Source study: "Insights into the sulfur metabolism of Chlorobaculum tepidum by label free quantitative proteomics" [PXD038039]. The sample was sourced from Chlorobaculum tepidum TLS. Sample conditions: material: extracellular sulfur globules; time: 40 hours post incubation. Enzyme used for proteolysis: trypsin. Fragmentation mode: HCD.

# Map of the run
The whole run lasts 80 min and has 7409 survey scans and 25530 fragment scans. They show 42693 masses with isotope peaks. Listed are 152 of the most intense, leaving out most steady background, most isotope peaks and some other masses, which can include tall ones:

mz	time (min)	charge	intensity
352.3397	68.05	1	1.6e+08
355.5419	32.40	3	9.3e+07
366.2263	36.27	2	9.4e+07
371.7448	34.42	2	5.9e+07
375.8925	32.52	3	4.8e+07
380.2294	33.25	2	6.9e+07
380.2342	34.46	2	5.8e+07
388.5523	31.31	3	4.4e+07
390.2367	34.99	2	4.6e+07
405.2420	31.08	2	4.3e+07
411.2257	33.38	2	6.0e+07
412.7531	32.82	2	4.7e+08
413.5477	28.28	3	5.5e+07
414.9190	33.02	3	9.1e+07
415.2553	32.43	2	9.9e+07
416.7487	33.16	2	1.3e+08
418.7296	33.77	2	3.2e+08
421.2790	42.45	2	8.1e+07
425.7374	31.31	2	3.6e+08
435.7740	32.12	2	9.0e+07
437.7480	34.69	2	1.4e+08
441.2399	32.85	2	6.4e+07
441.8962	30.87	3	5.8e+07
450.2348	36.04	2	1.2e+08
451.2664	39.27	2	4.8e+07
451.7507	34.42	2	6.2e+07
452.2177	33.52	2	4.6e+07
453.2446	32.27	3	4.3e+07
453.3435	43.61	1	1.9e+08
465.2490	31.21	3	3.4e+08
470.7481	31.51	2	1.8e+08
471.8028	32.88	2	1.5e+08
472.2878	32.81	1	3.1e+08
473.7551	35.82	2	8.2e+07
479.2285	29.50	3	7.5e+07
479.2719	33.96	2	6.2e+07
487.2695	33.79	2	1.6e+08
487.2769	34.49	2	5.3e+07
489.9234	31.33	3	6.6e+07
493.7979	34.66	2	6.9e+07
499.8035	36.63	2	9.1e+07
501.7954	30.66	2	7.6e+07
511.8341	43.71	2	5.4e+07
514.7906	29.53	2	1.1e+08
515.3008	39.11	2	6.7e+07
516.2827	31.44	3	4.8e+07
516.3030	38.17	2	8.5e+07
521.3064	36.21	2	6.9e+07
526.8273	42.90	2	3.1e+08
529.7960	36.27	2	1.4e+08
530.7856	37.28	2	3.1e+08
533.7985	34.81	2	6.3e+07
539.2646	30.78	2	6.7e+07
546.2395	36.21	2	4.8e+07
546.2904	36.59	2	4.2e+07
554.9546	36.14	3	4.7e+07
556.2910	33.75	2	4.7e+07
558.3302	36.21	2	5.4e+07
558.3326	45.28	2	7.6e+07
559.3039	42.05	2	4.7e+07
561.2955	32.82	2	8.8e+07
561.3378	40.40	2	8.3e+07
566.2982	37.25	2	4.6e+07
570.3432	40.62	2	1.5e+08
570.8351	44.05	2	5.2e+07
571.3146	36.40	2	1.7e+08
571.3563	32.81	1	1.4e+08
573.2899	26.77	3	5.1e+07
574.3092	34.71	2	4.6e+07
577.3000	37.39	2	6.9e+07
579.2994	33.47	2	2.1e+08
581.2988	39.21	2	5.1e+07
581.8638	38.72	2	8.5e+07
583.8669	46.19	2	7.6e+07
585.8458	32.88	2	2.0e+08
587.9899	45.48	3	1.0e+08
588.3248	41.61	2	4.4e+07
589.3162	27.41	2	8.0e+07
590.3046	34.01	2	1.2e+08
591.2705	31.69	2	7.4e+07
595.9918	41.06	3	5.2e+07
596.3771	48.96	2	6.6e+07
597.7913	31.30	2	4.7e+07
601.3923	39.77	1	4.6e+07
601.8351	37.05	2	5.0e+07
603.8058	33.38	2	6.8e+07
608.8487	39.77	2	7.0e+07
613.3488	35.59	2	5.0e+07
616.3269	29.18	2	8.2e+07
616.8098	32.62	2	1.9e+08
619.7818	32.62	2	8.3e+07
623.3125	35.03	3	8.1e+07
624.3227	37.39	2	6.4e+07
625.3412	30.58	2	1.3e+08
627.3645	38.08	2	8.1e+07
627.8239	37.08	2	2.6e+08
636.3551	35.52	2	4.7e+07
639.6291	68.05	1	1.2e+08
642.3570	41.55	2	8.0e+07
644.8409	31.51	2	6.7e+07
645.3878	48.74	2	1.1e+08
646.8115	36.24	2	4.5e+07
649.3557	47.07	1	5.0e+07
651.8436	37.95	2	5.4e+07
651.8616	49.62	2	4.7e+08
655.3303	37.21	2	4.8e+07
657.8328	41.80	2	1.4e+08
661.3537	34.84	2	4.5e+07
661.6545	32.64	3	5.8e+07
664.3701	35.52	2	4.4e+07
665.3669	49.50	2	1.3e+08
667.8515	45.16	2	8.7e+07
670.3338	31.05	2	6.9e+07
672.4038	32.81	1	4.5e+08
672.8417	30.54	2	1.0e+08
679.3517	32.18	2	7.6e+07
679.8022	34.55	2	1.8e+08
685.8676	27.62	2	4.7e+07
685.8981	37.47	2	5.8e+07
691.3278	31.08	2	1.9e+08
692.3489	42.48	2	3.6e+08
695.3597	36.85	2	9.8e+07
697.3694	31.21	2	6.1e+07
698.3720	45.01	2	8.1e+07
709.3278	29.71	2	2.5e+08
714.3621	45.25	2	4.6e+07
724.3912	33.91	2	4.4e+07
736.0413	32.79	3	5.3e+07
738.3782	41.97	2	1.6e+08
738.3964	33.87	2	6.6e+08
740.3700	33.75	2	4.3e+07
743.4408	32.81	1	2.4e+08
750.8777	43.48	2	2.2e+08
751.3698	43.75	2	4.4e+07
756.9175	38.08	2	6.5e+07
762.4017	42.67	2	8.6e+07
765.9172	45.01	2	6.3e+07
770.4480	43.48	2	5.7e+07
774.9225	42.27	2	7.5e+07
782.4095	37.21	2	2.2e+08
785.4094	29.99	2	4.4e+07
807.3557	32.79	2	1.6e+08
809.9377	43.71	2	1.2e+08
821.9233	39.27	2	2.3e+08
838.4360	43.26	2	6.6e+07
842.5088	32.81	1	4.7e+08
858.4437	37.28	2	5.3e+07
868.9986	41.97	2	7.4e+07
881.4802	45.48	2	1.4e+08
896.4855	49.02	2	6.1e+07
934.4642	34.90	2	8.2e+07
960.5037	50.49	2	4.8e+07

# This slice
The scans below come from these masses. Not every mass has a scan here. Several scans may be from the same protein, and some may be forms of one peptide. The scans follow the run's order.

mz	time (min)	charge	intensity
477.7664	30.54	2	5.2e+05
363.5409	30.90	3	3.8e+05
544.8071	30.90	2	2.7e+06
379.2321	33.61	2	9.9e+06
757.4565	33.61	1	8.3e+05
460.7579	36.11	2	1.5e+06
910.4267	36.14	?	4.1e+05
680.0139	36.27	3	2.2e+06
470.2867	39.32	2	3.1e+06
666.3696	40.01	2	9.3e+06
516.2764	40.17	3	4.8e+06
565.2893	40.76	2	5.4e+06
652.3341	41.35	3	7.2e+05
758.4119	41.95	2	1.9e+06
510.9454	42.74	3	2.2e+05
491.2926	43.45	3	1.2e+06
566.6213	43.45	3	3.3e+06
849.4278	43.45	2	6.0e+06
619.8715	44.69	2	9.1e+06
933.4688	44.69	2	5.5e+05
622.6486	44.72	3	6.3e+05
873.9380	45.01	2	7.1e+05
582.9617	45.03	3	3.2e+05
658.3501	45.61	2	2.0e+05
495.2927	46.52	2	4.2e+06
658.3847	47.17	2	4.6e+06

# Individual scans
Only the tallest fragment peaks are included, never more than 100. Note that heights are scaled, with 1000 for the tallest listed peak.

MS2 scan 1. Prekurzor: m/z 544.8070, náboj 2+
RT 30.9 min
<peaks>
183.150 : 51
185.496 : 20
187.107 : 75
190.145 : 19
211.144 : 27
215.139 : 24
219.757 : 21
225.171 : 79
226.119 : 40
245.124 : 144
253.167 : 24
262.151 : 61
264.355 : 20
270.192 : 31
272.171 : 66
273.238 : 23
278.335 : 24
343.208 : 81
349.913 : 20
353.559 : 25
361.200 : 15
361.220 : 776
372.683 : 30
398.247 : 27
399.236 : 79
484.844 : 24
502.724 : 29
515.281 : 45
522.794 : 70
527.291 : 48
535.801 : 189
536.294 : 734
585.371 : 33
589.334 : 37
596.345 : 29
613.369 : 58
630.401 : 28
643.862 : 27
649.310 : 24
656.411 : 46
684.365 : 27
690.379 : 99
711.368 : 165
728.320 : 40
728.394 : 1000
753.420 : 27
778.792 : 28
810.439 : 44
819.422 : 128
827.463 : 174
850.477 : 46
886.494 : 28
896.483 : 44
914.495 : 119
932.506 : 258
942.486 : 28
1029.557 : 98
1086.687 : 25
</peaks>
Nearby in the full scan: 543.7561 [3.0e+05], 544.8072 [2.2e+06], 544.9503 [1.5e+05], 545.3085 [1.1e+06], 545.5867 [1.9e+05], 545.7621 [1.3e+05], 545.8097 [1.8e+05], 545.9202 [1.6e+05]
Likeliest peptide: RLETIDVSR
Confidence: 99%
Protein: MiaB-like tRNA modifying enzyme (CT0291.1, Q4W554)
Annotation: 187.107 -> internal VS; 215.139 -> internal TI; 245.124 -> y2-NH3+; 253.167 -> b2-NH3+; 262.151 -> y2+; 270.192 -> b2+; 343.208 -> y3-H2O+; 361.220 -> y3+; 399.236 -> b3+; 535.801 -> parent-H2O++; 536.294 -> parent-NH3++; 585.371 -> a5+; 589.334 -> y5+; 596.345 -> b5-NH3+; 613.369 -> b5+; 690.379 -> y6+; 711.368 -> b6-NH3+; 728.394 -> b6+; 810.439 -> b7-NH3+; 819.422 -> y7+; 827.463 -> b7+; 896.483 -> b8-H2O+; 914.495 -> b8+; 932.506 -> y8+

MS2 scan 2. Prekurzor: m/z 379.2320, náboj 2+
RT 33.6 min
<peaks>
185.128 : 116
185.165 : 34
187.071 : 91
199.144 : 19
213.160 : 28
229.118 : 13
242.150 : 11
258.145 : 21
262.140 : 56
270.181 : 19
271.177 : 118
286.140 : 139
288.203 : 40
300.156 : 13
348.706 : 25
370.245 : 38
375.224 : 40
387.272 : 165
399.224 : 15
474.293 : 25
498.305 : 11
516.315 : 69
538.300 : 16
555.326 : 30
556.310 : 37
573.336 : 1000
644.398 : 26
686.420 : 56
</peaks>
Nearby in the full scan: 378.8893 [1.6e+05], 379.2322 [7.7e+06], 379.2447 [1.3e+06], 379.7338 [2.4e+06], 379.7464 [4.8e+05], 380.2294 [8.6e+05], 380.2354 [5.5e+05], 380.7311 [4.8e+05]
Likeliest peptide: ALGEVLR
Confidence: 99%
Protein: Aconitate hydratase B (acn, Q8KEY9)
Annotation: 185.128 -> b2+; 185.165 -> internal VL-CO; 187.071 -> internal GE; 213.160 -> internal VL; 229.118 -> internal EV; 242.150 -> b3+; 271.177 -> y2-NH3+; 286.140 -> internal GEV; 288.203 -> y2+; 300.156 -> internal LGE; 370.245 -> y3-NH3+; 387.272 -> y3+; 399.224 -> internal LGEV; 498.305 -> y4-H2O+; 516.315 -> y4+; 555.326 -> y5-H2O+; 556.310 -> y5-NH3+; 573.336 -> y5+; 686.420 -> y6+

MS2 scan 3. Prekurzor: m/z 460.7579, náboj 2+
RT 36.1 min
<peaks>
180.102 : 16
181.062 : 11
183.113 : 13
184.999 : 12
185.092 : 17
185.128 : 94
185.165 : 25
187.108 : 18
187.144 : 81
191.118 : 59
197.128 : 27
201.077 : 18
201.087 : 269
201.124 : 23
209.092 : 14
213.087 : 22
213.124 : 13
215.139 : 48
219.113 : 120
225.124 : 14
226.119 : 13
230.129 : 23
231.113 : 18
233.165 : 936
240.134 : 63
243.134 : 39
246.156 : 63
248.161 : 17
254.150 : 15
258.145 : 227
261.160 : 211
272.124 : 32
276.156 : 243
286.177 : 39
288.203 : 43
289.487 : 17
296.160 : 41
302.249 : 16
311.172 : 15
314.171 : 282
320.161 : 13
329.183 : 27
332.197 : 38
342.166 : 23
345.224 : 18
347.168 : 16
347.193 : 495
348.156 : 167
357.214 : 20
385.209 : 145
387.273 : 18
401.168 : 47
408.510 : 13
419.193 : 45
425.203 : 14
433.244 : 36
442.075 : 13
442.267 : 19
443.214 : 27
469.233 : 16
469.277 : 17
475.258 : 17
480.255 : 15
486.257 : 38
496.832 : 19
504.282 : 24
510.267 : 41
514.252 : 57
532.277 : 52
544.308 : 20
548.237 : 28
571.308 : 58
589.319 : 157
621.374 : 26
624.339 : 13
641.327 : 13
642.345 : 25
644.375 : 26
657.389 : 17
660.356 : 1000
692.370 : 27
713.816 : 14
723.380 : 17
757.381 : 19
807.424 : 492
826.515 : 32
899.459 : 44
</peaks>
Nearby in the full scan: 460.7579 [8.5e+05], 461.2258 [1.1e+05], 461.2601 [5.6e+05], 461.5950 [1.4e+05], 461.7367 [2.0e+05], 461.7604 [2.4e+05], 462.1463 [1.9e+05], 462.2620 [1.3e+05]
Likeliest peptide: LFAEIAEK
Confidence: 99%
Protein: MiaB-like tRNA modifying enzyme (CT0291.1, Q4W554)
Annotation: 185.128 -> internal IA; 191.118 -> internal FA-CO; 201.087 -> internal AE; 215.139 -> internal EI-CO; 219.113 -> internal FA; 225.124 -> internal EI-H2O; 233.165 -> a2+; 243.134 -> internal EI; 258.145 -> y2-H2O+; 261.160 -> b2+; 276.156 -> y2+; 296.160 -> internal AEI-H2O; 314.171 -> internal AEI; 329.183 -> y3-H2O+; 332.197 -> b3+; 347.193 -> y3+; 348.156 -> internal FAE; 385.209 -> internal AEIA; 442.267 -> y4-H2O+; 443.214 -> internal EIAE; 571.308 -> y5-H2O+; 589.319 -> y5+; 642.345 -> y6-H2O+; 660.356 -> y6+; 807.424 -> y7+

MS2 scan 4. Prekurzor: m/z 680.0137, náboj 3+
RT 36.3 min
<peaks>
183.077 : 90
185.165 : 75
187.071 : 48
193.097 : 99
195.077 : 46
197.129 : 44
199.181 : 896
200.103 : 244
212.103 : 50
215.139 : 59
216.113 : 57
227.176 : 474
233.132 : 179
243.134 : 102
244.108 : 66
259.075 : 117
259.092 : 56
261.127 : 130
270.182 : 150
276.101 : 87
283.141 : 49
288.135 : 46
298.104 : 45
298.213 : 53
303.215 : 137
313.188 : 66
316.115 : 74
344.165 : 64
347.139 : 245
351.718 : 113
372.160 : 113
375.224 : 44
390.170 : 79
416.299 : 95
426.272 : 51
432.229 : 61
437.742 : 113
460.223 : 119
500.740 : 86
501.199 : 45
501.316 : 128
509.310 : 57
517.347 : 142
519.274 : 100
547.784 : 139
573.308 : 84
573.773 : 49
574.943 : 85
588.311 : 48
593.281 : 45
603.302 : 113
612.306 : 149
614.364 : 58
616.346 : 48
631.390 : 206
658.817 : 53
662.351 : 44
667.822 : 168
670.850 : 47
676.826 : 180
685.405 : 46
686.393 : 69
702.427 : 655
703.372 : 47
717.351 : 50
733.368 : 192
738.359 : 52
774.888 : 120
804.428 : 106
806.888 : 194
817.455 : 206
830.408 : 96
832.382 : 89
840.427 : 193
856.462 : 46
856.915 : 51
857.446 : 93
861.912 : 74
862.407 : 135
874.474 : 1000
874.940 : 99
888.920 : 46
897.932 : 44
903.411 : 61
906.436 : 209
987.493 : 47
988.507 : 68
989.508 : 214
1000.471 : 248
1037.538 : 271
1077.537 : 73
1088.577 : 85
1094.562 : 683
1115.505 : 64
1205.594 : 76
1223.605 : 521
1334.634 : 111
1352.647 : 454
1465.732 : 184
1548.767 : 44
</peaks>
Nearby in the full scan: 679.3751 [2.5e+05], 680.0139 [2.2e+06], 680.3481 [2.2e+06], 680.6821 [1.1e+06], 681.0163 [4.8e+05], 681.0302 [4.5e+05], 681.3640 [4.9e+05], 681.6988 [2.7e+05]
Likeliest peptide: LLAQM(ox)IEEGYGDANTIKR
Confidence: 99%
Protein: Aconitate hydratase B (acn, Q8KEY9)
Annotation: 187.071 -> internal EG; 197.129 -> internal TI-H2O; 199.181 -> a2+; 200.103 -> internal AQ; 215.139 -> internal TI; 227.176 -> b2+; 233.132 -> internal M(ox)I-CO; 243.134 -> internal IE; 259.092 -> internal EE; 261.127 -> internal M(ox)I; 276.101 -> internal QM(ox); 298.104 -> internal EEG-H2O; 298.213 -> b3+; 303.215 -> y2+; 313.188 -> internal LAQ; 316.115 -> internal EEG; 347.139 -> internal AQM(ox); 351.718 -> y6++; 372.160 -> internal M(ox)IE-H2O; 390.170 -> internal M(ox)IE; 416.299 -> y3+; 426.272 -> b4+; 437.742 -> y8++; 460.223 -> internal LAQM(ox); 509.310 -> b5-CH4SO+; 517.347 -> y4+; 519.274 -> y9++; 547.784 -> y10++; 573.308 -> b5+; 603.302 -> y11-H2O++; 612.306 -> y11++; 614.364 -> y5-NH3+; 631.390 -> y5+; 667.822 -> y12-H2O++; 676.826 -> y12++; 685.405 -> y6-NH3+; 686.393 -> b6+; 702.427 -> y6+; 733.368 -> y13++; 774.888 -> y14-CH4SO++; 806.888 -> y14++; 817.455 -> y7+; 856.462 -> y8-H2O+; 857.446 -> y8-NH3+; 861.912 -> y15-H2O++; 862.407 -> y15-NH3++; 874.474 -> y8+; 906.436 -> y16++; 1037.538 -> y9+; 1077.537 -> y10-NH3+; 1094.562 -> y10+; 1205.594 -> y11-H2O+; 1223.605 -> y11+; 1334.634 -> y12-H2O+; 1352.647 -> y12+; 1465.732 -> y13+; 1548.767 -> y14-CH4SO+

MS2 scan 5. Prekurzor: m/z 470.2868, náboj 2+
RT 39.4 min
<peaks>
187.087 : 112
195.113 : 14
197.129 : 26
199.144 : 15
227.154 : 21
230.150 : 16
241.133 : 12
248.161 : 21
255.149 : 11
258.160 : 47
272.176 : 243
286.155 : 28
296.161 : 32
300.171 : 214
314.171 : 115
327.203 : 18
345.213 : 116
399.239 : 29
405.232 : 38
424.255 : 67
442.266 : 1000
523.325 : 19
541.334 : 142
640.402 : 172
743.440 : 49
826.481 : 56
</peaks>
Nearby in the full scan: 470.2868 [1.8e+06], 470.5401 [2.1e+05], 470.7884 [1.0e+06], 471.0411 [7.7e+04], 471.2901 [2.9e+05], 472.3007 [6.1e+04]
Likeliest peptide: LWVVPPTK
Confidence: 99%
Protein: Aconitate hydratase B (acn, Q8KEY9)
Annotation: 195.113 -> internal PP; 197.129 -> internal VP; 199.144 -> internal VV; 230.150 -> y2-H2O+; 248.161 -> y2+; 258.160 -> internal WV-CO; 272.176 -> a2+; 286.155 -> internal WV; 296.161 -> internal PPT; 300.171 -> b2+; 327.203 -> y3-H2O+; 345.213 -> y3+; 399.239 -> b3+; 405.232 -> y7-NH3++; 424.255 -> y4-H2O+; 442.266 -> y4+; 523.325 -> y5-H2O+; 541.334 -> y5+; 640.402 -> y6+; 826.481 -> y7+

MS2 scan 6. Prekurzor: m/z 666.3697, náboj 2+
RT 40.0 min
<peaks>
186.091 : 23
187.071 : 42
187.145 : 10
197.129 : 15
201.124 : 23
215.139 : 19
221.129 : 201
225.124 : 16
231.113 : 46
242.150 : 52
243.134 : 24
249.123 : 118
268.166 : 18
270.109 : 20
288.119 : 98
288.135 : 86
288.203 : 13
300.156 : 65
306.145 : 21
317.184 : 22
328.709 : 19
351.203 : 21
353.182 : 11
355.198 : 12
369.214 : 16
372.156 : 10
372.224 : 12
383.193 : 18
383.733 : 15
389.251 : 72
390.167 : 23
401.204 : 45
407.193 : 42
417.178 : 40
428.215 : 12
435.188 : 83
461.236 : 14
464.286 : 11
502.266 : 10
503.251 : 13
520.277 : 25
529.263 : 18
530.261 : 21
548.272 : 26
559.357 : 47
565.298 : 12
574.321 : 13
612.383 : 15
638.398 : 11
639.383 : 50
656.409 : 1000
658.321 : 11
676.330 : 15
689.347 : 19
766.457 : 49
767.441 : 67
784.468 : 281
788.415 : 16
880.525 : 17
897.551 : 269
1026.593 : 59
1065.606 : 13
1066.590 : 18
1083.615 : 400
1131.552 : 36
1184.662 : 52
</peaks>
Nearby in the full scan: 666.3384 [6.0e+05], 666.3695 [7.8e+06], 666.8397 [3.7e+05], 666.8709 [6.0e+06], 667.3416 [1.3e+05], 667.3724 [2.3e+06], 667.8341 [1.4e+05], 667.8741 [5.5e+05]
Likeliest peptide: FTGELQPGITLR
Confidence: 99%
Protein: Aconitate hydratase B (acn, Q8KEY9)
Annotation: 187.071 -> internal GE; 187.145 -> internal IT-CO; 197.129 -> internal IT-H2O; 215.139 -> internal IT; 221.129 -> a2+; 225.124 -> internal EL-H2O; 231.113 -> b2-H2O+; 242.150 -> internal LQ; 243.134 -> internal EL; 249.123 -> b2+; 268.166 -> internal PGI; 270.109 -> internal TGE-H2O; 288.119 -> internal TGE; 288.135 -> b3-H2O+; 288.203 -> y2+; 300.156 -> internal GEL; 306.145 -> b3+; 328.709 -> y6++; 369.214 -> internal PGIT; 372.224 -> y3-NH3+; 383.733 -> y7-H2O++; 389.251 -> y3+; 401.204 -> internal TGEL; 407.193 -> a4+; 417.178 -> b4-H2O+; 428.215 -> internal GELQ; 435.188 -> b4+; 520.277 -> a5+; 530.261 -> b5-H2O+; 548.272 -> b5+; 559.357 -> y5+; 638.398 -> y6-H2O+; 639.383 -> y6-NH3+; 656.409 -> y6+; 658.321 -> b6-H2O+; 676.330 -> b6+; 766.457 -> y7-H2O+; 767.441 -> y7-NH3+; 784.468 -> y7+; 880.525 -> y8-NH3+; 897.551 -> y8+; 1026.593 -> y9+; 1065.606 -> y10-H2O+; 1066.590 -> y10-NH3+; 1083.615 -> y10+; 1184.662 -> y11+
Probably mixed in: TVDDLVDLAQDK (2+, m/z 666.34): 201.124 -> b2+; 461.236 -> y4+; 574.321 -> y5+; 689.347 -> y6+; 788.415 -> y7+; 1131.552 -> y10+

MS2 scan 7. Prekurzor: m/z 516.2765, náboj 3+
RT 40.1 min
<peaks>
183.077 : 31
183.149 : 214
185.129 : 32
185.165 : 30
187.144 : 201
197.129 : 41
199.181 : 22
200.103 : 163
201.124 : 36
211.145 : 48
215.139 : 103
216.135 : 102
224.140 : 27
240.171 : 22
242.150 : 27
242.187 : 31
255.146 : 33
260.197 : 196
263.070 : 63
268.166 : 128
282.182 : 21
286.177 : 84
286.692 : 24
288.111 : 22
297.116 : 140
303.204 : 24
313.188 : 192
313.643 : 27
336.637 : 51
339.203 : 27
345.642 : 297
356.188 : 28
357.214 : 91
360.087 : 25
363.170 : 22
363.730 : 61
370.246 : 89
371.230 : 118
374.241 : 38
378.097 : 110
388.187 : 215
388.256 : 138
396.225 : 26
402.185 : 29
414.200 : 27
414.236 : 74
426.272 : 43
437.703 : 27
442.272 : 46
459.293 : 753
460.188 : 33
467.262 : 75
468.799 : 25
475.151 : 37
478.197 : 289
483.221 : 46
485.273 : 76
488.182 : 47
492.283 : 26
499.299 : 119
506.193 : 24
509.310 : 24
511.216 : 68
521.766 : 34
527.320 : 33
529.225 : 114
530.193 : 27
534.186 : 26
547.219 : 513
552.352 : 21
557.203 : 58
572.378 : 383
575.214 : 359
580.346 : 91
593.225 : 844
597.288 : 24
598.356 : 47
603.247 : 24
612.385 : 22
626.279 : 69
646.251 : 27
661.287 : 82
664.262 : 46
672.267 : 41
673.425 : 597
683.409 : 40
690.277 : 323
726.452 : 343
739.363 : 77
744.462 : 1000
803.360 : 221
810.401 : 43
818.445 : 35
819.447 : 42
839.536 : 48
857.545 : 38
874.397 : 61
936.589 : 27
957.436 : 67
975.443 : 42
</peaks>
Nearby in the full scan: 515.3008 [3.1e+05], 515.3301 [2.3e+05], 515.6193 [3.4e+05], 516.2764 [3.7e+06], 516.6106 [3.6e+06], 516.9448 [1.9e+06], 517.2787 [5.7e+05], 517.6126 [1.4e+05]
Likeliest peptide: SKM(ox)DDPIATIAQLK
Confidence: 99%
Protein: Aconitate hydratase B (acn, Q8KEY9)
Annotation: 183.149 -> internal PI-CO; 185.129 -> internal IA; 187.144 -> internal TI-CO; 197.129 -> internal TI-H2O; 200.103 -> internal AQ; 211.145 -> internal PI; 215.139 -> internal TI; 216.135 -> b2+; 242.150 -> internal QL; 242.187 -> y2-H2O+; 260.197 -> y2+; 263.070 -> internal M(ox)D; 268.166 -> internal IAT-H2O; 282.182 -> internal PIA; 286.177 -> internal IAT; 286.692 -> y5++; 288.111 -> b5-H2O++; 297.116 -> b5++; 313.188 -> internal IAQ; 336.637 -> b6-H2O++; 345.642 -> b6++; 357.214 -> internal ATIA; 363.170 -> b3+; 363.730 -> y7-H2O++; 370.246 -> y3-H2O+; 371.230 -> y3-NH3+; 378.097 -> internal M(ox)DD; 388.256 -> y3+; 402.185 -> b7++; 414.200 -> b4-CH4SO+; 414.236 -> internal TIAQ; 426.272 -> internal IAQL; 437.703 -> b8++; 459.293 -> y4+; 460.188 -> b4-H2O+; 468.799 -> y9-H2O++; 475.151 -> internal M(ox)DDP; 478.197 -> b4+; 506.193 -> internal KM(ox)DD; 529.225 -> b5-CH4SO+; 572.378 -> y5+; 575.214 -> b5-H2O+; 593.225 -> b5+; 626.279 -> b6-CH4SO+; 672.267 -> b6-H2O+; 673.425 -> y6+; 690.277 -> b6+; 726.452 -> y7-H2O+; 739.363 -> b7-CH4SO+; 744.462 -> y7+; 803.360 -> b7+; 810.401 -> b8-CH4SO+; 839.536 -> y8-H2O+; 857.545 -> y8+; 874.397 -> b8+; 936.589 -> y9-H2O+; 957.436 -> b9-H2O+; 975.443 -> b9+

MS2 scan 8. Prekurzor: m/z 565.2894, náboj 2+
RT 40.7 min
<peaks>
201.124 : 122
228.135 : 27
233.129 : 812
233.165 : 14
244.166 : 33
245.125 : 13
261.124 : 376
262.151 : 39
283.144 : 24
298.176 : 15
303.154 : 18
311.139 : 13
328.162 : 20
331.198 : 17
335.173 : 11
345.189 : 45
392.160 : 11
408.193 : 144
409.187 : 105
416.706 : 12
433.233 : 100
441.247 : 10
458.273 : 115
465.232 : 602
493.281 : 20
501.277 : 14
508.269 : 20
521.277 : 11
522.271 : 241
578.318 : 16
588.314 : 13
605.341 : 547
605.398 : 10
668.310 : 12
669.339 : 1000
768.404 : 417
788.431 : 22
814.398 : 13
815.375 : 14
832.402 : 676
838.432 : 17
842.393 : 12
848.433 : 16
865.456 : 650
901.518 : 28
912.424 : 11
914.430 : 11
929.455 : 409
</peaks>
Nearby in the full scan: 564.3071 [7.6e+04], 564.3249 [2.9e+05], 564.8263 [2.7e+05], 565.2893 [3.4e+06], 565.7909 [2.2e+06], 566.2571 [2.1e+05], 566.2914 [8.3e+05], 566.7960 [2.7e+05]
Likeliest peptide: SLPYFIM(ox)SR
Confidence: 99%
Protein: Aconitate hydratase B (acn, Q8KEY9)
Annotation: 201.124 -> b2+; 233.129 -> internal PY-CO; 245.125 -> y2-NH3+; 261.124 -> internal PY; 262.151 -> y2+; 283.144 -> internal YF-CO; 298.176 -> b3+; 311.139 -> internal YF; 335.173 -> y5++; 345.189 -> y3-CH4SO+; 392.160 -> y3-NH3+; 408.193 -> y6-NH3++; 409.187 -> y3+; 416.706 -> y6++; 433.233 -> y7-CH4SO++; 458.273 -> y4-CH4SO+; 465.232 -> y7++; 521.277 -> internal LPYF; 522.271 -> y4+; 605.341 -> y5-CH4SO+; 668.310 -> internal PYFIM(ox); 669.339 -> y5+; 768.404 -> y6-CH4SO+; 814.398 -> y6-H2O+; 815.375 -> y6-NH3+; 832.402 -> y6+; 865.456 -> y7-CH4SO+; 912.424 -> y7-NH3+; 929.455 -> y7+

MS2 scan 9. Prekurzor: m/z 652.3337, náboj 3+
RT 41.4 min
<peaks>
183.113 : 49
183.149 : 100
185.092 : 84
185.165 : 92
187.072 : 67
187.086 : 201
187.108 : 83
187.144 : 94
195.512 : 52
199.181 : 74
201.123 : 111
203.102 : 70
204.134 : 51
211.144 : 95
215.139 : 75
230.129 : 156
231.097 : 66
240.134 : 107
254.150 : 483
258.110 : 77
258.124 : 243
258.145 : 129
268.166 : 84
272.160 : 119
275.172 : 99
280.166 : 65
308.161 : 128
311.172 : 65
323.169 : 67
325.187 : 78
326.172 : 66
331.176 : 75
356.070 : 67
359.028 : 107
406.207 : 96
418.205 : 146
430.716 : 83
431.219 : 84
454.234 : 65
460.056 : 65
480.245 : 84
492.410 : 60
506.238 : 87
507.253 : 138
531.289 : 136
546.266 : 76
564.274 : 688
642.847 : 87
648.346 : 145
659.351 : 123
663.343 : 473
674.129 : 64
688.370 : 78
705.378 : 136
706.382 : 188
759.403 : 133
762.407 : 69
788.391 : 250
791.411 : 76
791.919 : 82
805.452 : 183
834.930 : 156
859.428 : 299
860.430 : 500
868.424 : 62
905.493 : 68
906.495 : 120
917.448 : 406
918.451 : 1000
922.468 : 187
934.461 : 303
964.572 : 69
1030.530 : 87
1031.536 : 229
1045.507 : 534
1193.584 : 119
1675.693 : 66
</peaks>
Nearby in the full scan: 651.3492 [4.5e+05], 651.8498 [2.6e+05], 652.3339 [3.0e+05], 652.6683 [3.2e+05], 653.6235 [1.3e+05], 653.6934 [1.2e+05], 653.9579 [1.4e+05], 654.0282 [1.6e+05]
Likeliest peptide: EKGYPLAYVGDVVGTGSSR
Confidence: 99%
Protein: Aconitate hydratase B (acn, Q8KEY9)
Annotation: 240.134 -> b2-H2O+; 258.145 -> b2+; 323.169 -> y7-H2O++; 331.176 -> y3-H2O+; 406.207 -> y4+; 507.253 -> y5+; 546.266 -> y6-H2O+; 564.274 -> y6+; 663.343 -> y7+; 688.370 -> b6+; 759.403 -> b7+; 762.407 -> y8+; 859.428 -> y9-H2O+; 922.468 -> b8+; 934.461 -> y10+; 1193.584 -> b11+
Probably mixed in: GTILGPDSVTWR (2+, m/z 651.35): 272.160 -> b3+; 648.346 -> y5+; 860.430 -> y7+; 917.448 -> y8+; 1030.530 -> y9+

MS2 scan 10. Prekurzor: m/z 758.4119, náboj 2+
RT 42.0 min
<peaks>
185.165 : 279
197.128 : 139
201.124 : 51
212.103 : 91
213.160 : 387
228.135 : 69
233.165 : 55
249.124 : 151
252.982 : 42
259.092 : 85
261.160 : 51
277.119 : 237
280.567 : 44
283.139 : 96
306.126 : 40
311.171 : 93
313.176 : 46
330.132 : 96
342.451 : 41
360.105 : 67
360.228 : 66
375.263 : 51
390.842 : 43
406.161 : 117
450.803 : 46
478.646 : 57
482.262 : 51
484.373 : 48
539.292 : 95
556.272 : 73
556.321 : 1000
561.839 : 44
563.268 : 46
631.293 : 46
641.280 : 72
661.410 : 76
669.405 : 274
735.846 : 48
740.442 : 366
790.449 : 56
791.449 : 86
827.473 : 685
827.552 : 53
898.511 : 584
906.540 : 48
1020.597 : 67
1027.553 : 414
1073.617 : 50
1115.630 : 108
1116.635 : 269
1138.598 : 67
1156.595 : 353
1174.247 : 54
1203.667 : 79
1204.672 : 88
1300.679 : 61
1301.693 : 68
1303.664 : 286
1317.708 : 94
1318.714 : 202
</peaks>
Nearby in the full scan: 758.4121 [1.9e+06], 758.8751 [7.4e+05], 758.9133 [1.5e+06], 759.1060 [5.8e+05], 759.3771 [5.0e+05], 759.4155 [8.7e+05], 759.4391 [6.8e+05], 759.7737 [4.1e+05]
Likeliest peptide: VLFEEASALPGGAVR
Confidence: 99%
Protein: MiaB-like tRNA modifying enzyme (CT0291.1, Q4W554)
Annotation: 185.165 -> a2+; 212.103 -> internal PGG; 213.160 -> b2+; 228.135 -> internal GAV; 233.165 -> internal LF-CO; 249.124 -> internal FE-CO; 259.092 -> internal EE; 261.160 -> internal LF; 277.119 -> internal FE; 283.139 -> internal PGGA; 330.132 -> internal EEA; 360.228 -> b3+; 406.161 -> internal FEE; 539.292 -> y6-NH3+; 556.321 -> y6+; 669.405 -> y7+; 740.442 -> y8+; 827.473 -> y9+; 898.511 -> y10+; 1027.553 -> y11+; 1156.595 -> y12+; 1303.664 -> y13+

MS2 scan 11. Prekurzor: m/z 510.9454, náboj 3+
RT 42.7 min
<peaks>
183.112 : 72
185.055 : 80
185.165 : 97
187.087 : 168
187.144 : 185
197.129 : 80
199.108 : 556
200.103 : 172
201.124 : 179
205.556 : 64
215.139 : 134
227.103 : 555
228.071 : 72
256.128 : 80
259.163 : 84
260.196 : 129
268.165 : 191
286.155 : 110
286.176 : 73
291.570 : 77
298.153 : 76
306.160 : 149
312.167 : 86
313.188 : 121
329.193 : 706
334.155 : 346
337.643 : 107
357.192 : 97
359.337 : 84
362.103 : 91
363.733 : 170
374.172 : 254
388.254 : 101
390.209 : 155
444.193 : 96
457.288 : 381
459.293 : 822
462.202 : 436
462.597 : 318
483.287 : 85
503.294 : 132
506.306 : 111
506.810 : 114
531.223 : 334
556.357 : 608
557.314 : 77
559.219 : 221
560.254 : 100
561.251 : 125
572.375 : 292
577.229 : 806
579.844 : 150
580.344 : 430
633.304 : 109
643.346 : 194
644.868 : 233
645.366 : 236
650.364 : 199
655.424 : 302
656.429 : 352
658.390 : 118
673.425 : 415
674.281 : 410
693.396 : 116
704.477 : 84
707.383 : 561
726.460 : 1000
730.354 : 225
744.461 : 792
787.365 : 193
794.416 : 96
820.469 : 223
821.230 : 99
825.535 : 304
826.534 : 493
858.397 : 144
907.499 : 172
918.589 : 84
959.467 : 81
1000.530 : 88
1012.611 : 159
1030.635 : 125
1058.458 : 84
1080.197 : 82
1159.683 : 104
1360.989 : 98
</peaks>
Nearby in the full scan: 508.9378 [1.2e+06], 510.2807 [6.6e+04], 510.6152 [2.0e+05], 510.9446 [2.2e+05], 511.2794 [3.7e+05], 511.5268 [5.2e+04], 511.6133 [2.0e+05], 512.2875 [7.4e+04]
Compared with scan 7, the neutral mass is about 15.99 Da lighter. The peaks in common include scan 7's y2+, y3+, y4+, y5+, y6+ and y7+. Shifted by that mass, divided by the ion's charge: scan 7's b4+ to 462.202, b5+ to 577.229, b6+ to 674.281, b6++ to 337.643, b7+ to 787.365.
Likeliest peptide: SKMDDPIATIAQLK
Confidence: 99%
Protein: Aconitate hydratase B (acn, Q8KEY9)
Annotation: 199.108 -> b2-NH3+; 260.196 -> y2+; 268.165 -> internal IAT-H2O; 286.176 -> internal IAT; 313.188 -> internal IAQ; 337.643 -> b6++; 362.103 -> internal MDD; 363.733 -> y7-H2O++; 388.254 -> y3+; 444.193 -> b4-H2O+; 459.293 -> y4+; 462.202 -> b4+; 559.219 -> b5-H2O+; 572.375 -> y5+; 577.229 -> b5+; 673.425 -> y6+; 674.281 -> b6+; 744.461 -> y7+; 787.365 -> b7+; 858.397 -> b8+
Probably mixed in: GSPEFWVAVVKPGR (3+, m/z 510.28): 329.193 -> y3+; 457.288 -> y4+; 556.357 -> y5+; 655.424 -> y6+; 726.460 -> y7+; 825.535 -> y8+

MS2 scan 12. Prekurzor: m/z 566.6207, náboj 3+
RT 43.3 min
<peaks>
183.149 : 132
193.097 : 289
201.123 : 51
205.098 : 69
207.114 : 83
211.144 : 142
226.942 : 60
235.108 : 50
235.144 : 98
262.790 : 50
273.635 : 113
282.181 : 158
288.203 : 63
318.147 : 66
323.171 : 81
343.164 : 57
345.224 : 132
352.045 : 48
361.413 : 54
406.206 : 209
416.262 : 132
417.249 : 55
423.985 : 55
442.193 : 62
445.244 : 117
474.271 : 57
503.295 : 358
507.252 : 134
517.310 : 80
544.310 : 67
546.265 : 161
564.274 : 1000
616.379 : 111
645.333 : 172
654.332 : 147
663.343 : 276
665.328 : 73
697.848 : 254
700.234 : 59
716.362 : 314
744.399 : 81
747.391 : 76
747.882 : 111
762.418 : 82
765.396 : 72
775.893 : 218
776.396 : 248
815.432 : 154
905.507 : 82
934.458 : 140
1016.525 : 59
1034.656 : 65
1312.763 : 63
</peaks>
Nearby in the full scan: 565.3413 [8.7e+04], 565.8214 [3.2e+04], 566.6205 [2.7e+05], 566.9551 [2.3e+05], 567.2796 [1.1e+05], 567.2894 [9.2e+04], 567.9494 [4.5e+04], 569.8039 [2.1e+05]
Against scan 9, the neutral mass is about 257.14 Da lighter. The peaks in common include that scan's y4+, y5+, y6+, y7+, y8+ and y10+. Moved by the same mass: that scan's b8+ to 665.328 (b6+ here).
Likeliest peptide: GYPLAYVGDVVGTGSSR
Confidence: 99%
Protein: Aconitate hydratase B (acn, Q8KEY9)
Annotation: 183.149 -> internal PL-CO; 193.097 -> a2+; 207.114 -> internal AY-CO; 211.144 -> internal PL; 235.108 -> internal AY; 273.635 -> y6-H2O++; 282.181 -> internal PLA; 318.147 -> b3+; 323.171 -> y7-H2O++; 406.206 -> y4+; 445.244 -> internal YPLA; 507.252 -> y5+; 544.310 -> internal PLAYV; 546.265 -> y6-H2O+; 564.274 -> y6+; 645.333 -> y7-H2O+; 663.343 -> y7+; 665.328 -> b6+; 744.399 -> y8-H2O+; 762.418 -> y8+; 934.458 -> y10+

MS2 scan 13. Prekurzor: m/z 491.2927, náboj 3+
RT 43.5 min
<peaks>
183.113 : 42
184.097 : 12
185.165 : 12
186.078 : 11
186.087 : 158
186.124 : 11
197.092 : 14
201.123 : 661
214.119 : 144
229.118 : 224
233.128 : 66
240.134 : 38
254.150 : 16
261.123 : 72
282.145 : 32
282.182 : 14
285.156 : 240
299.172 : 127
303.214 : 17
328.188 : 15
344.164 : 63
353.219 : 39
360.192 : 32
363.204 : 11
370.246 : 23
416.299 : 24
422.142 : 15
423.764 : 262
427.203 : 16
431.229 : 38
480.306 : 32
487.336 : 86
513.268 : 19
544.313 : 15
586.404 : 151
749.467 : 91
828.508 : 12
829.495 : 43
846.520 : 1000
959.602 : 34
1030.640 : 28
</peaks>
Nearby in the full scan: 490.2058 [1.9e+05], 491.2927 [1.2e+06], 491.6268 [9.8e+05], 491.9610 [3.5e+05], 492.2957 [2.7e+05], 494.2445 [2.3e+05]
Likeliest peptide: DLVNAIPYVAIKR
Confidence: 99%
Protein: Aconitate hydratase B (acn, Q8KEY9)
Annotation: 186.087 -> internal NA; 186.124 -> internal VN-CO; 201.123 -> a2+; 214.119 -> internal VN; 229.118 -> b2+; 233.128 -> internal PY-CO; 261.123 -> internal PY; 282.182 -> internal AIP; 285.156 -> internal VNA; 299.172 -> internal NAI; 303.214 -> y2+; 328.188 -> b3+; 360.192 -> internal PYV; 416.299 -> y3+; 423.764 -> y7++; 431.229 -> internal PYVA; 480.306 -> y8++; 487.336 -> y4+; 513.268 -> b5+; 544.313 -> internal PYVAI; 586.404 -> y5+; 749.467 -> y6+; 829.495 -> y7-NH3+; 846.520 -> y7+; 959.602 -> y8+; 1030.640 -> y9+

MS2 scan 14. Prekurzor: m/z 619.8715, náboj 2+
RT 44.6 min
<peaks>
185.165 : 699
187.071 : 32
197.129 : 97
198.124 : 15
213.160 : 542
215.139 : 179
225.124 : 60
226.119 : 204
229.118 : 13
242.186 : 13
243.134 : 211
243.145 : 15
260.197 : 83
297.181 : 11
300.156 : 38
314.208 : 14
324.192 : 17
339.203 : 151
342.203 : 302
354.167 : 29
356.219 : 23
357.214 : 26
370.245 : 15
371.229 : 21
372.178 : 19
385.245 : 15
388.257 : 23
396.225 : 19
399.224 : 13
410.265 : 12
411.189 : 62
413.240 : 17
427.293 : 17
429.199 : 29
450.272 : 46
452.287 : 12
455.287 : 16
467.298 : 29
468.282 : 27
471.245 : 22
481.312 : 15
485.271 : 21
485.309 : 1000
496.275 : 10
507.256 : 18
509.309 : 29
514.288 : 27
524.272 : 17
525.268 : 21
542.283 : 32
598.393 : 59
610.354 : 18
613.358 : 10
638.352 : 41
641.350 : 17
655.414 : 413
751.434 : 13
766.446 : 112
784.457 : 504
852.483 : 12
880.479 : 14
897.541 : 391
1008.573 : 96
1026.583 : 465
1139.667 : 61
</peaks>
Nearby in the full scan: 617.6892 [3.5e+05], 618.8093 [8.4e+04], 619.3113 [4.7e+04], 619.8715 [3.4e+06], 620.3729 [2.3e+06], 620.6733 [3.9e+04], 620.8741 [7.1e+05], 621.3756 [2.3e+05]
Likeliest peptide: VLEIEGLPQLK
Confidence: 99%
Protein: Aconitate hydratase B (acn, Q8KEY9)
Annotation: 185.165 -> a2+; 187.071 -> internal EG; 198.124 -> internal PQ-CO; 213.160 -> b2+; 215.139 -> internal LE-CO; 225.124 -> internal LE-H2O; 226.119 -> internal PQ; 242.186 -> y2-H2O+; 243.134 -> internal LE; 260.197 -> y2+; 300.156 -> internal IEG; 314.208 -> a3+; 324.192 -> b3-H2O+; 339.203 -> internal LPQ; 342.203 -> b3+; 354.167 -> internal EIE-H2O; 356.219 -> internal LEI; 370.245 -> y3-H2O+; 371.229 -> y3-NH3+; 372.178 -> internal EIE; 388.257 -> y3+; 396.225 -> internal GLPQ; 413.240 -> internal IEGL; 427.293 -> a4+; 429.199 -> internal EIEG; 452.287 -> internal LPQL; 455.287 -> b4+; 467.298 -> y4-H2O+; 468.282 -> y4-NH3+; 485.309 -> y4+; 598.393 -> y5+; 613.358 -> a6+; 641.350 -> b6+; 655.414 -> y6+; 766.446 -> y7-H2O+; 784.457 -> y7+; 897.541 -> y8+; 1008.573 -> y9-H2O+; 1026.583 -> y9+; 1139.667 -> y10+

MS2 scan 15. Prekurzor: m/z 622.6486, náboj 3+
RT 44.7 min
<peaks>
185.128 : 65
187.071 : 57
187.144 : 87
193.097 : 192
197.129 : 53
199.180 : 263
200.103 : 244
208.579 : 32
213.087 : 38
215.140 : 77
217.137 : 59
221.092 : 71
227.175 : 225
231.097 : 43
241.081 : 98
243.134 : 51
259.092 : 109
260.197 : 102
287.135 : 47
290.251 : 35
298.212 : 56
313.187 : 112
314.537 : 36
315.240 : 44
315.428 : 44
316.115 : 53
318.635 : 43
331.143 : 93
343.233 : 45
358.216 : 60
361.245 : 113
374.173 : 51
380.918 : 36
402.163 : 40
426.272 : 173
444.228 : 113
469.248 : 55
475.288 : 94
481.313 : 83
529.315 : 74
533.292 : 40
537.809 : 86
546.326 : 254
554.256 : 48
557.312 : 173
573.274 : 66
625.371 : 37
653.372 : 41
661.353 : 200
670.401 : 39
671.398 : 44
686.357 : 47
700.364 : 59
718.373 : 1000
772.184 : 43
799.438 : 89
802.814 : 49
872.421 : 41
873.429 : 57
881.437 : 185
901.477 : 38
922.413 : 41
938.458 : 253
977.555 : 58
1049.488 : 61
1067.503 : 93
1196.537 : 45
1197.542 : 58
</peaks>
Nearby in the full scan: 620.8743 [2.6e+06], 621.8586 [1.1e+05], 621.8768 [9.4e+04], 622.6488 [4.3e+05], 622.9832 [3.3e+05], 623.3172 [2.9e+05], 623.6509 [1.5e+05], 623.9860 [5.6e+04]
Relative to scan 4, this peptide measures about 172.10 Da lighter. The peaks in common include that scan's b2+, b3+ and b4+.
Likeliest peptide: LLAQMIEEGYGDANTIK
Confidence: 99%
Protein: Aconitate hydratase B (acn, Q8KEY9)
Annotation: 185.128 -> internal LA; 187.071 -> internal EG; 187.144 -> internal TI-CO; 193.097 -> internal GY-CO; 197.129 -> internal TI-H2O; 199.180 -> a2+; 200.103 -> internal AQ; 215.140 -> internal TI; 221.092 -> internal GY; 227.175 -> b2+; 231.097 -> internal EE-CO; 241.081 -> internal EE-H2O; 243.134 -> internal IE; 259.092 -> internal EE; 260.197 -> y2+; 287.135 -> internal ANT; 298.212 -> b3+; 313.187 -> internal LAQ; 316.115 -> internal EEG; 331.143 -> internal AQM; 343.233 -> y3-H2O+; 361.245 -> y3+; 374.173 -> internal MIE; 402.163 -> internal DANT; 426.272 -> b4+; 444.228 -> internal LAQM; 475.288 -> y4+; 529.315 -> a5+; 546.326 -> y5+; 557.312 -> b5+; 653.372 -> b6-NH3+; 661.353 -> y6+; 670.401 -> b6+; 700.364 -> y7-H2O+; 718.373 -> y7+; 799.438 -> b7+; 881.437 -> y8+; 938.458 -> y9+; 1049.488 -> y10-H2O+; 1067.503 -> y10+; 1196.537 -> y11+; 1197.542 -> y11+ isotope

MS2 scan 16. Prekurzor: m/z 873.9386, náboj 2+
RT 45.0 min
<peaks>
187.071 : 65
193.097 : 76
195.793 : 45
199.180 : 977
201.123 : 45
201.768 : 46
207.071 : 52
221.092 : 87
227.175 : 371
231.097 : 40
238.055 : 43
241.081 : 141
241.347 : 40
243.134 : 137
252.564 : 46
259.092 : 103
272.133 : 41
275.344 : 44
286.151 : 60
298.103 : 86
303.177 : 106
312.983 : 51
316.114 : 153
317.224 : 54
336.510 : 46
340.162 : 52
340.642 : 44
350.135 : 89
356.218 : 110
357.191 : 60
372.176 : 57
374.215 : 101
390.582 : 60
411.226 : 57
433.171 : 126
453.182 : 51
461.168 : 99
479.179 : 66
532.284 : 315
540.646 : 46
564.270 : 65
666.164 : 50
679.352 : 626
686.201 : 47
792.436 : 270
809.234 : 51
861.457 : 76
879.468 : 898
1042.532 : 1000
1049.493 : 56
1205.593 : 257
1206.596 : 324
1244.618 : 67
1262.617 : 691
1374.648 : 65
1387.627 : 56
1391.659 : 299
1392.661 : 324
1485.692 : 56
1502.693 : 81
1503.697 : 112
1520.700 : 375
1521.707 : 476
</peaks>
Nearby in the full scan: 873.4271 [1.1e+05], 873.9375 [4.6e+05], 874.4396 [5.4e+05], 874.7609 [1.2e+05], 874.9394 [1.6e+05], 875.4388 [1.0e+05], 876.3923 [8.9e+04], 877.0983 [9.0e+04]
Likeliest peptide: LIEEGYYSIFGTAGAR
Confidence: 99%
Protein: Aconitate hydratase B (acn, Q8KEY9)
Annotation: 187.071 -> internal EG; 193.097 -> internal GY-CO; 199.180 -> a2+; 201.123 -> internal SI; 221.092 -> internal GY; 227.175 -> b2+; 231.097 -> internal EE-CO; 241.081 -> internal EE-H2O; 243.134 -> internal IE; 259.092 -> internal EE; 286.151 -> y3-NH3+; 298.103 -> internal EEG-H2O; 303.177 -> y3+; 316.114 -> internal EEG; 350.135 -> internal EGY; 356.218 -> b3+; 357.191 -> y4-NH3+; 372.176 -> internal IEE; 374.215 -> y4+; 479.179 -> internal EEGY; 532.284 -> y6+; 679.352 -> y7+; 792.436 -> y8+; 861.457 -> y9-H2O+; 879.468 -> y9+; 1042.532 -> y10+; 1205.593 -> y11+; 1206.596 -> y11+ isotope; 1262.617 -> y12+; 1391.659 -> y13+; 1392.661 -> y13+ isotope; 1502.693 -> y14-H2O+; 1503.697 -> y14-H2O+ isotope; 1520.700 -> y14+; 1521.707 -> y14+ isotope

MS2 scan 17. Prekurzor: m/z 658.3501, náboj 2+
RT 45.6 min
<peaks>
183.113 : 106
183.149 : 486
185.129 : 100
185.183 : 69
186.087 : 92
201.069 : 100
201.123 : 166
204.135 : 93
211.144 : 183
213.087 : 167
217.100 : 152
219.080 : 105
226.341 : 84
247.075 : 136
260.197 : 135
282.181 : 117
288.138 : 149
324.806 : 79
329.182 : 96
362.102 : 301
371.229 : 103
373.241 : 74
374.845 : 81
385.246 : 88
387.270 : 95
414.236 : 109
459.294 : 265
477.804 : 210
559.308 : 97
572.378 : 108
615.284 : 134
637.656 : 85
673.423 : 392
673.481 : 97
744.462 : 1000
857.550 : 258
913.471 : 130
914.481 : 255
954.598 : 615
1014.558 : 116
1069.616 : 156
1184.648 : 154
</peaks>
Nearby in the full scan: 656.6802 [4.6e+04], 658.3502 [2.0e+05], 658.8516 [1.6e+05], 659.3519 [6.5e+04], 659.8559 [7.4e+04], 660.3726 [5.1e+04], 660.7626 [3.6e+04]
Against scan 11, this peptide measures about 215.13 Da lighter. The peaks in common include that scan's y2+, y4+, y5+, y6+ and y7+. Moved by the same mass: that scan's b4+ to 247.075 (b2+ here), b5+ to 362.102 (b3+ here).
Likeliest peptide: MDDPIATIAQLK
Confidence: 99%
Protein: Aconitate hydratase B (acn, Q8KEY9)
Annotation: 183.149 -> internal PI-CO; 185.129 -> internal IA; 211.144 -> internal PI; 213.087 -> internal DP; 219.080 -> a2+; 247.075 -> b2+; 260.197 -> y2+; 282.181 -> internal PIA; 362.102 -> b3+; 371.229 -> y3-NH3+; 414.236 -> internal TIAQ; 459.294 -> y4+; 477.804 -> y9++; 572.378 -> y5+; 673.423 -> y6+; 744.462 -> y7+; 857.550 -> y8+; 954.598 -> y9+; 1069.616 -> y10+; 1184.648 -> y11+

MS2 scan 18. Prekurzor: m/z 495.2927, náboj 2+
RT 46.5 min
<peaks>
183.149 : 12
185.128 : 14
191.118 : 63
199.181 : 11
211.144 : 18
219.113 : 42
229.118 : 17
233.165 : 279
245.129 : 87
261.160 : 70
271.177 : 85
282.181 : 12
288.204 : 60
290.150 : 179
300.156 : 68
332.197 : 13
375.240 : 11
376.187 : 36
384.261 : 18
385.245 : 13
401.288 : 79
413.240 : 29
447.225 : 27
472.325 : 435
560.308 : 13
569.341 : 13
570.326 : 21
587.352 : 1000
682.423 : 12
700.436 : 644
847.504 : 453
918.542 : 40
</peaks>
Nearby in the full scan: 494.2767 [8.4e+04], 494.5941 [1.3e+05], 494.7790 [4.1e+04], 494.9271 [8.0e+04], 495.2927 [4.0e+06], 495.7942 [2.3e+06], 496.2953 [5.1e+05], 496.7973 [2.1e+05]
Likeliest peptide: AAFLDAIIR
Confidence: 99%
Protein: Aconitate hydratase B (acn, Q8KEY9)
Annotation: 185.128 -> internal AI; 191.118 -> internal AF-CO; 219.113 -> internal AF; 229.118 -> internal LD; 233.165 -> internal FL-CO; 261.160 -> internal FL; 271.177 -> y2-NH3+; 288.204 -> y2+; 290.150 -> b3+; 300.156 -> internal LDA; 332.197 -> internal AFL; 376.187 -> internal FLD; 384.261 -> y3-NH3+; 401.288 -> y3+; 413.240 -> internal LDAI; 447.225 -> internal AFLD; 472.325 -> y4+; 569.341 -> y5-H2O+; 570.326 -> y5-NH3+; 587.352 -> y5+; 682.423 -> y6-H2O+; 700.436 -> y6+; 847.504 -> y7+; 918.542 -> y8+

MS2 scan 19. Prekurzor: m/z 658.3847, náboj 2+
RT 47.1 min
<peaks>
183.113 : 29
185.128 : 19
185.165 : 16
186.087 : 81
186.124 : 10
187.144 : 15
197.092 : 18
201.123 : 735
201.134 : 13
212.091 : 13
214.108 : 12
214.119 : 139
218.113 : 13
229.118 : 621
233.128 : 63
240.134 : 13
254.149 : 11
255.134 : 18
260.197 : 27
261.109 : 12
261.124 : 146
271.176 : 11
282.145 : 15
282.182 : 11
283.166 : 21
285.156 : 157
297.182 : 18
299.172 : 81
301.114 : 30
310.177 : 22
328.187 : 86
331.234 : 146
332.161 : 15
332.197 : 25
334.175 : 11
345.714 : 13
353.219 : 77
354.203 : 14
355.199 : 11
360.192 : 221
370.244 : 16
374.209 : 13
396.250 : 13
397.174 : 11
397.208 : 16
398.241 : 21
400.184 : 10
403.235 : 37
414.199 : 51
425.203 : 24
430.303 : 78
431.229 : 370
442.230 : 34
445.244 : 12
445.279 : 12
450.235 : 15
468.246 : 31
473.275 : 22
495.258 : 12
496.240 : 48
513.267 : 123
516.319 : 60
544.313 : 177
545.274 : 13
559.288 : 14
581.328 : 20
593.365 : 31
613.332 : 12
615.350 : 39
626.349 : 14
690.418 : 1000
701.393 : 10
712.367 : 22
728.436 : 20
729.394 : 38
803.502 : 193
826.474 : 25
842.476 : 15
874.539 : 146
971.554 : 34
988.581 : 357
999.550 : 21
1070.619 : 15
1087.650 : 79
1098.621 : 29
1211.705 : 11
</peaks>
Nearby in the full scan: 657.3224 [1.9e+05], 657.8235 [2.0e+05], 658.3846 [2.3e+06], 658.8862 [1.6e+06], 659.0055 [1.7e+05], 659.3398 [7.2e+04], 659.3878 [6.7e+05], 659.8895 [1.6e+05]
Against scan 13, this peptide measures about 156.10 Da lighter. The peaks in common include that scan's b2+, b3+ and b5+. Moved by the same mass: that scan's y3+ to 260.197 (y2+ here), y4+ to 331.234 (y3+ here), y5+ to 430.303 (y4+ here), y6+ to 593.365 (y5+ here), y7+ to 690.418 (y6+ here).
Likeliest peptide: DLVNAIPYVAIK
Confidence: 99%
Protein: Aconitate hydratase B (acn, Q8KEY9)
Annotation: 185.128 -> internal AI; 186.087 -> internal NA; 186.124 -> internal VN-CO; 201.123 -> a2+; 214.119 -> internal VN; 229.118 -> b2+; 233.128 -> internal PY-CO; 260.197 -> y2+; 261.124 -> internal PY; 282.182 -> internal AIP; 285.156 -> internal VNA; 299.172 -> internal NAI; 310.177 -> b3-H2O+; 328.187 -> b3+; 331.234 -> y3+; 334.175 -> internal YVA; 345.714 -> y6++; 360.192 -> internal PYV; 374.209 -> internal IPY; 398.241 -> internal LVNA; 425.203 -> b4-NH3+; 430.303 -> y4+; 431.229 -> internal PYVA; 442.230 -> b4+; 445.244 -> internal AIPY; 473.275 -> internal IPYV; 495.258 -> b5-H2O+; 496.240 -> b5-NH3+; 513.267 -> b5+; 544.313 -> internal PYVAI; 593.365 -> y5+; 626.349 -> b6+; 690.418 -> y6+; 803.502 -> y7+; 874.539 -> y8+; 971.554 -> y9-NH3+; 988.581 -> y9+; 1070.619 -> y10-NH3+; 1087.650 -> y10+

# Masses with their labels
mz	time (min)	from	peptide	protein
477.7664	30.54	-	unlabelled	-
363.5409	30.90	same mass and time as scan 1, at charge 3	RLETIDVSR	MiaB-like tRNA modifying enzyme (Q4W554)
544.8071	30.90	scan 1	RLETIDVSR	MiaB-like tRNA modifying enzyme (Q4W554)
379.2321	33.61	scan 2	ALGEVLR	acn
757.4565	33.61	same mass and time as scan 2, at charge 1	ALGEVLR	acn
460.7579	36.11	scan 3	LFAEIAEK	MiaB-like tRNA modifying enzyme (Q4W554)
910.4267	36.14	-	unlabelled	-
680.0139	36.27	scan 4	LLAQM(ox)IEEGYGDANTIKR	acn
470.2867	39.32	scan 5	LWVVPPTK	acn
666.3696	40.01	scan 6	FTGELQPGITLR	acn
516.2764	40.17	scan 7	SKM(ox)DDPIATIAQLK	acn
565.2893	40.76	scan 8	SLPYFIM(ox)SR	acn
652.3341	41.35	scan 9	EKGYPLAYVGDVVGTGSSR	acn
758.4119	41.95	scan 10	VLFEEASALPGGAVR	MiaB-like tRNA modifying enzyme (Q4W554)
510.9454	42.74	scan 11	SKMDDPIATIAQLK	acn
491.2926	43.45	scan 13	DLVNAIPYVAIKR	acn
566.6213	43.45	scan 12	GYPLAYVGDVVGTGSSR	acn
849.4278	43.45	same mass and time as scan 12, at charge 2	GYPLAYVGDVVGTGSSR	acn
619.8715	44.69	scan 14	VLEIEGLPQLK	acn
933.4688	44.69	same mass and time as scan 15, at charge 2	LLAQMIEEGYGDANTIK	acn
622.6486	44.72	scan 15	LLAQMIEEGYGDANTIK	acn
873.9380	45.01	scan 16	LIEEGYYSIFGTAGAR	acn
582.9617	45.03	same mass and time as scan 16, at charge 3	LIEEGYYSIFGTAGAR	acn
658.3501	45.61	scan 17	MDDPIATIAQLK	acn
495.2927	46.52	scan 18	AAFLDAIIR	acn
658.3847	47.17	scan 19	DLVNAIPYVAIK	acn

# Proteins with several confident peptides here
- Scans 1, 3 and 10: 3 peptides of MiaB-like tRNA modifying enzyme (CT0291.1, Q4W554). These scans cover residues 221-229, 342-349 and 388-402 of its 446 residues.
- Scans 2, 4, 5, 6, 7, 8, 9, 11, 12, 13, 14, 15, 16, 17, 18 and 19: 15 peptides of Aconitate hydratase B (acn, Q8KEY9). These scans cover residues 67-75, 207-239, 450-458, 527-551, 569-579, 617-634, 715-721, 730-737 and 743-758 of its 854 residues.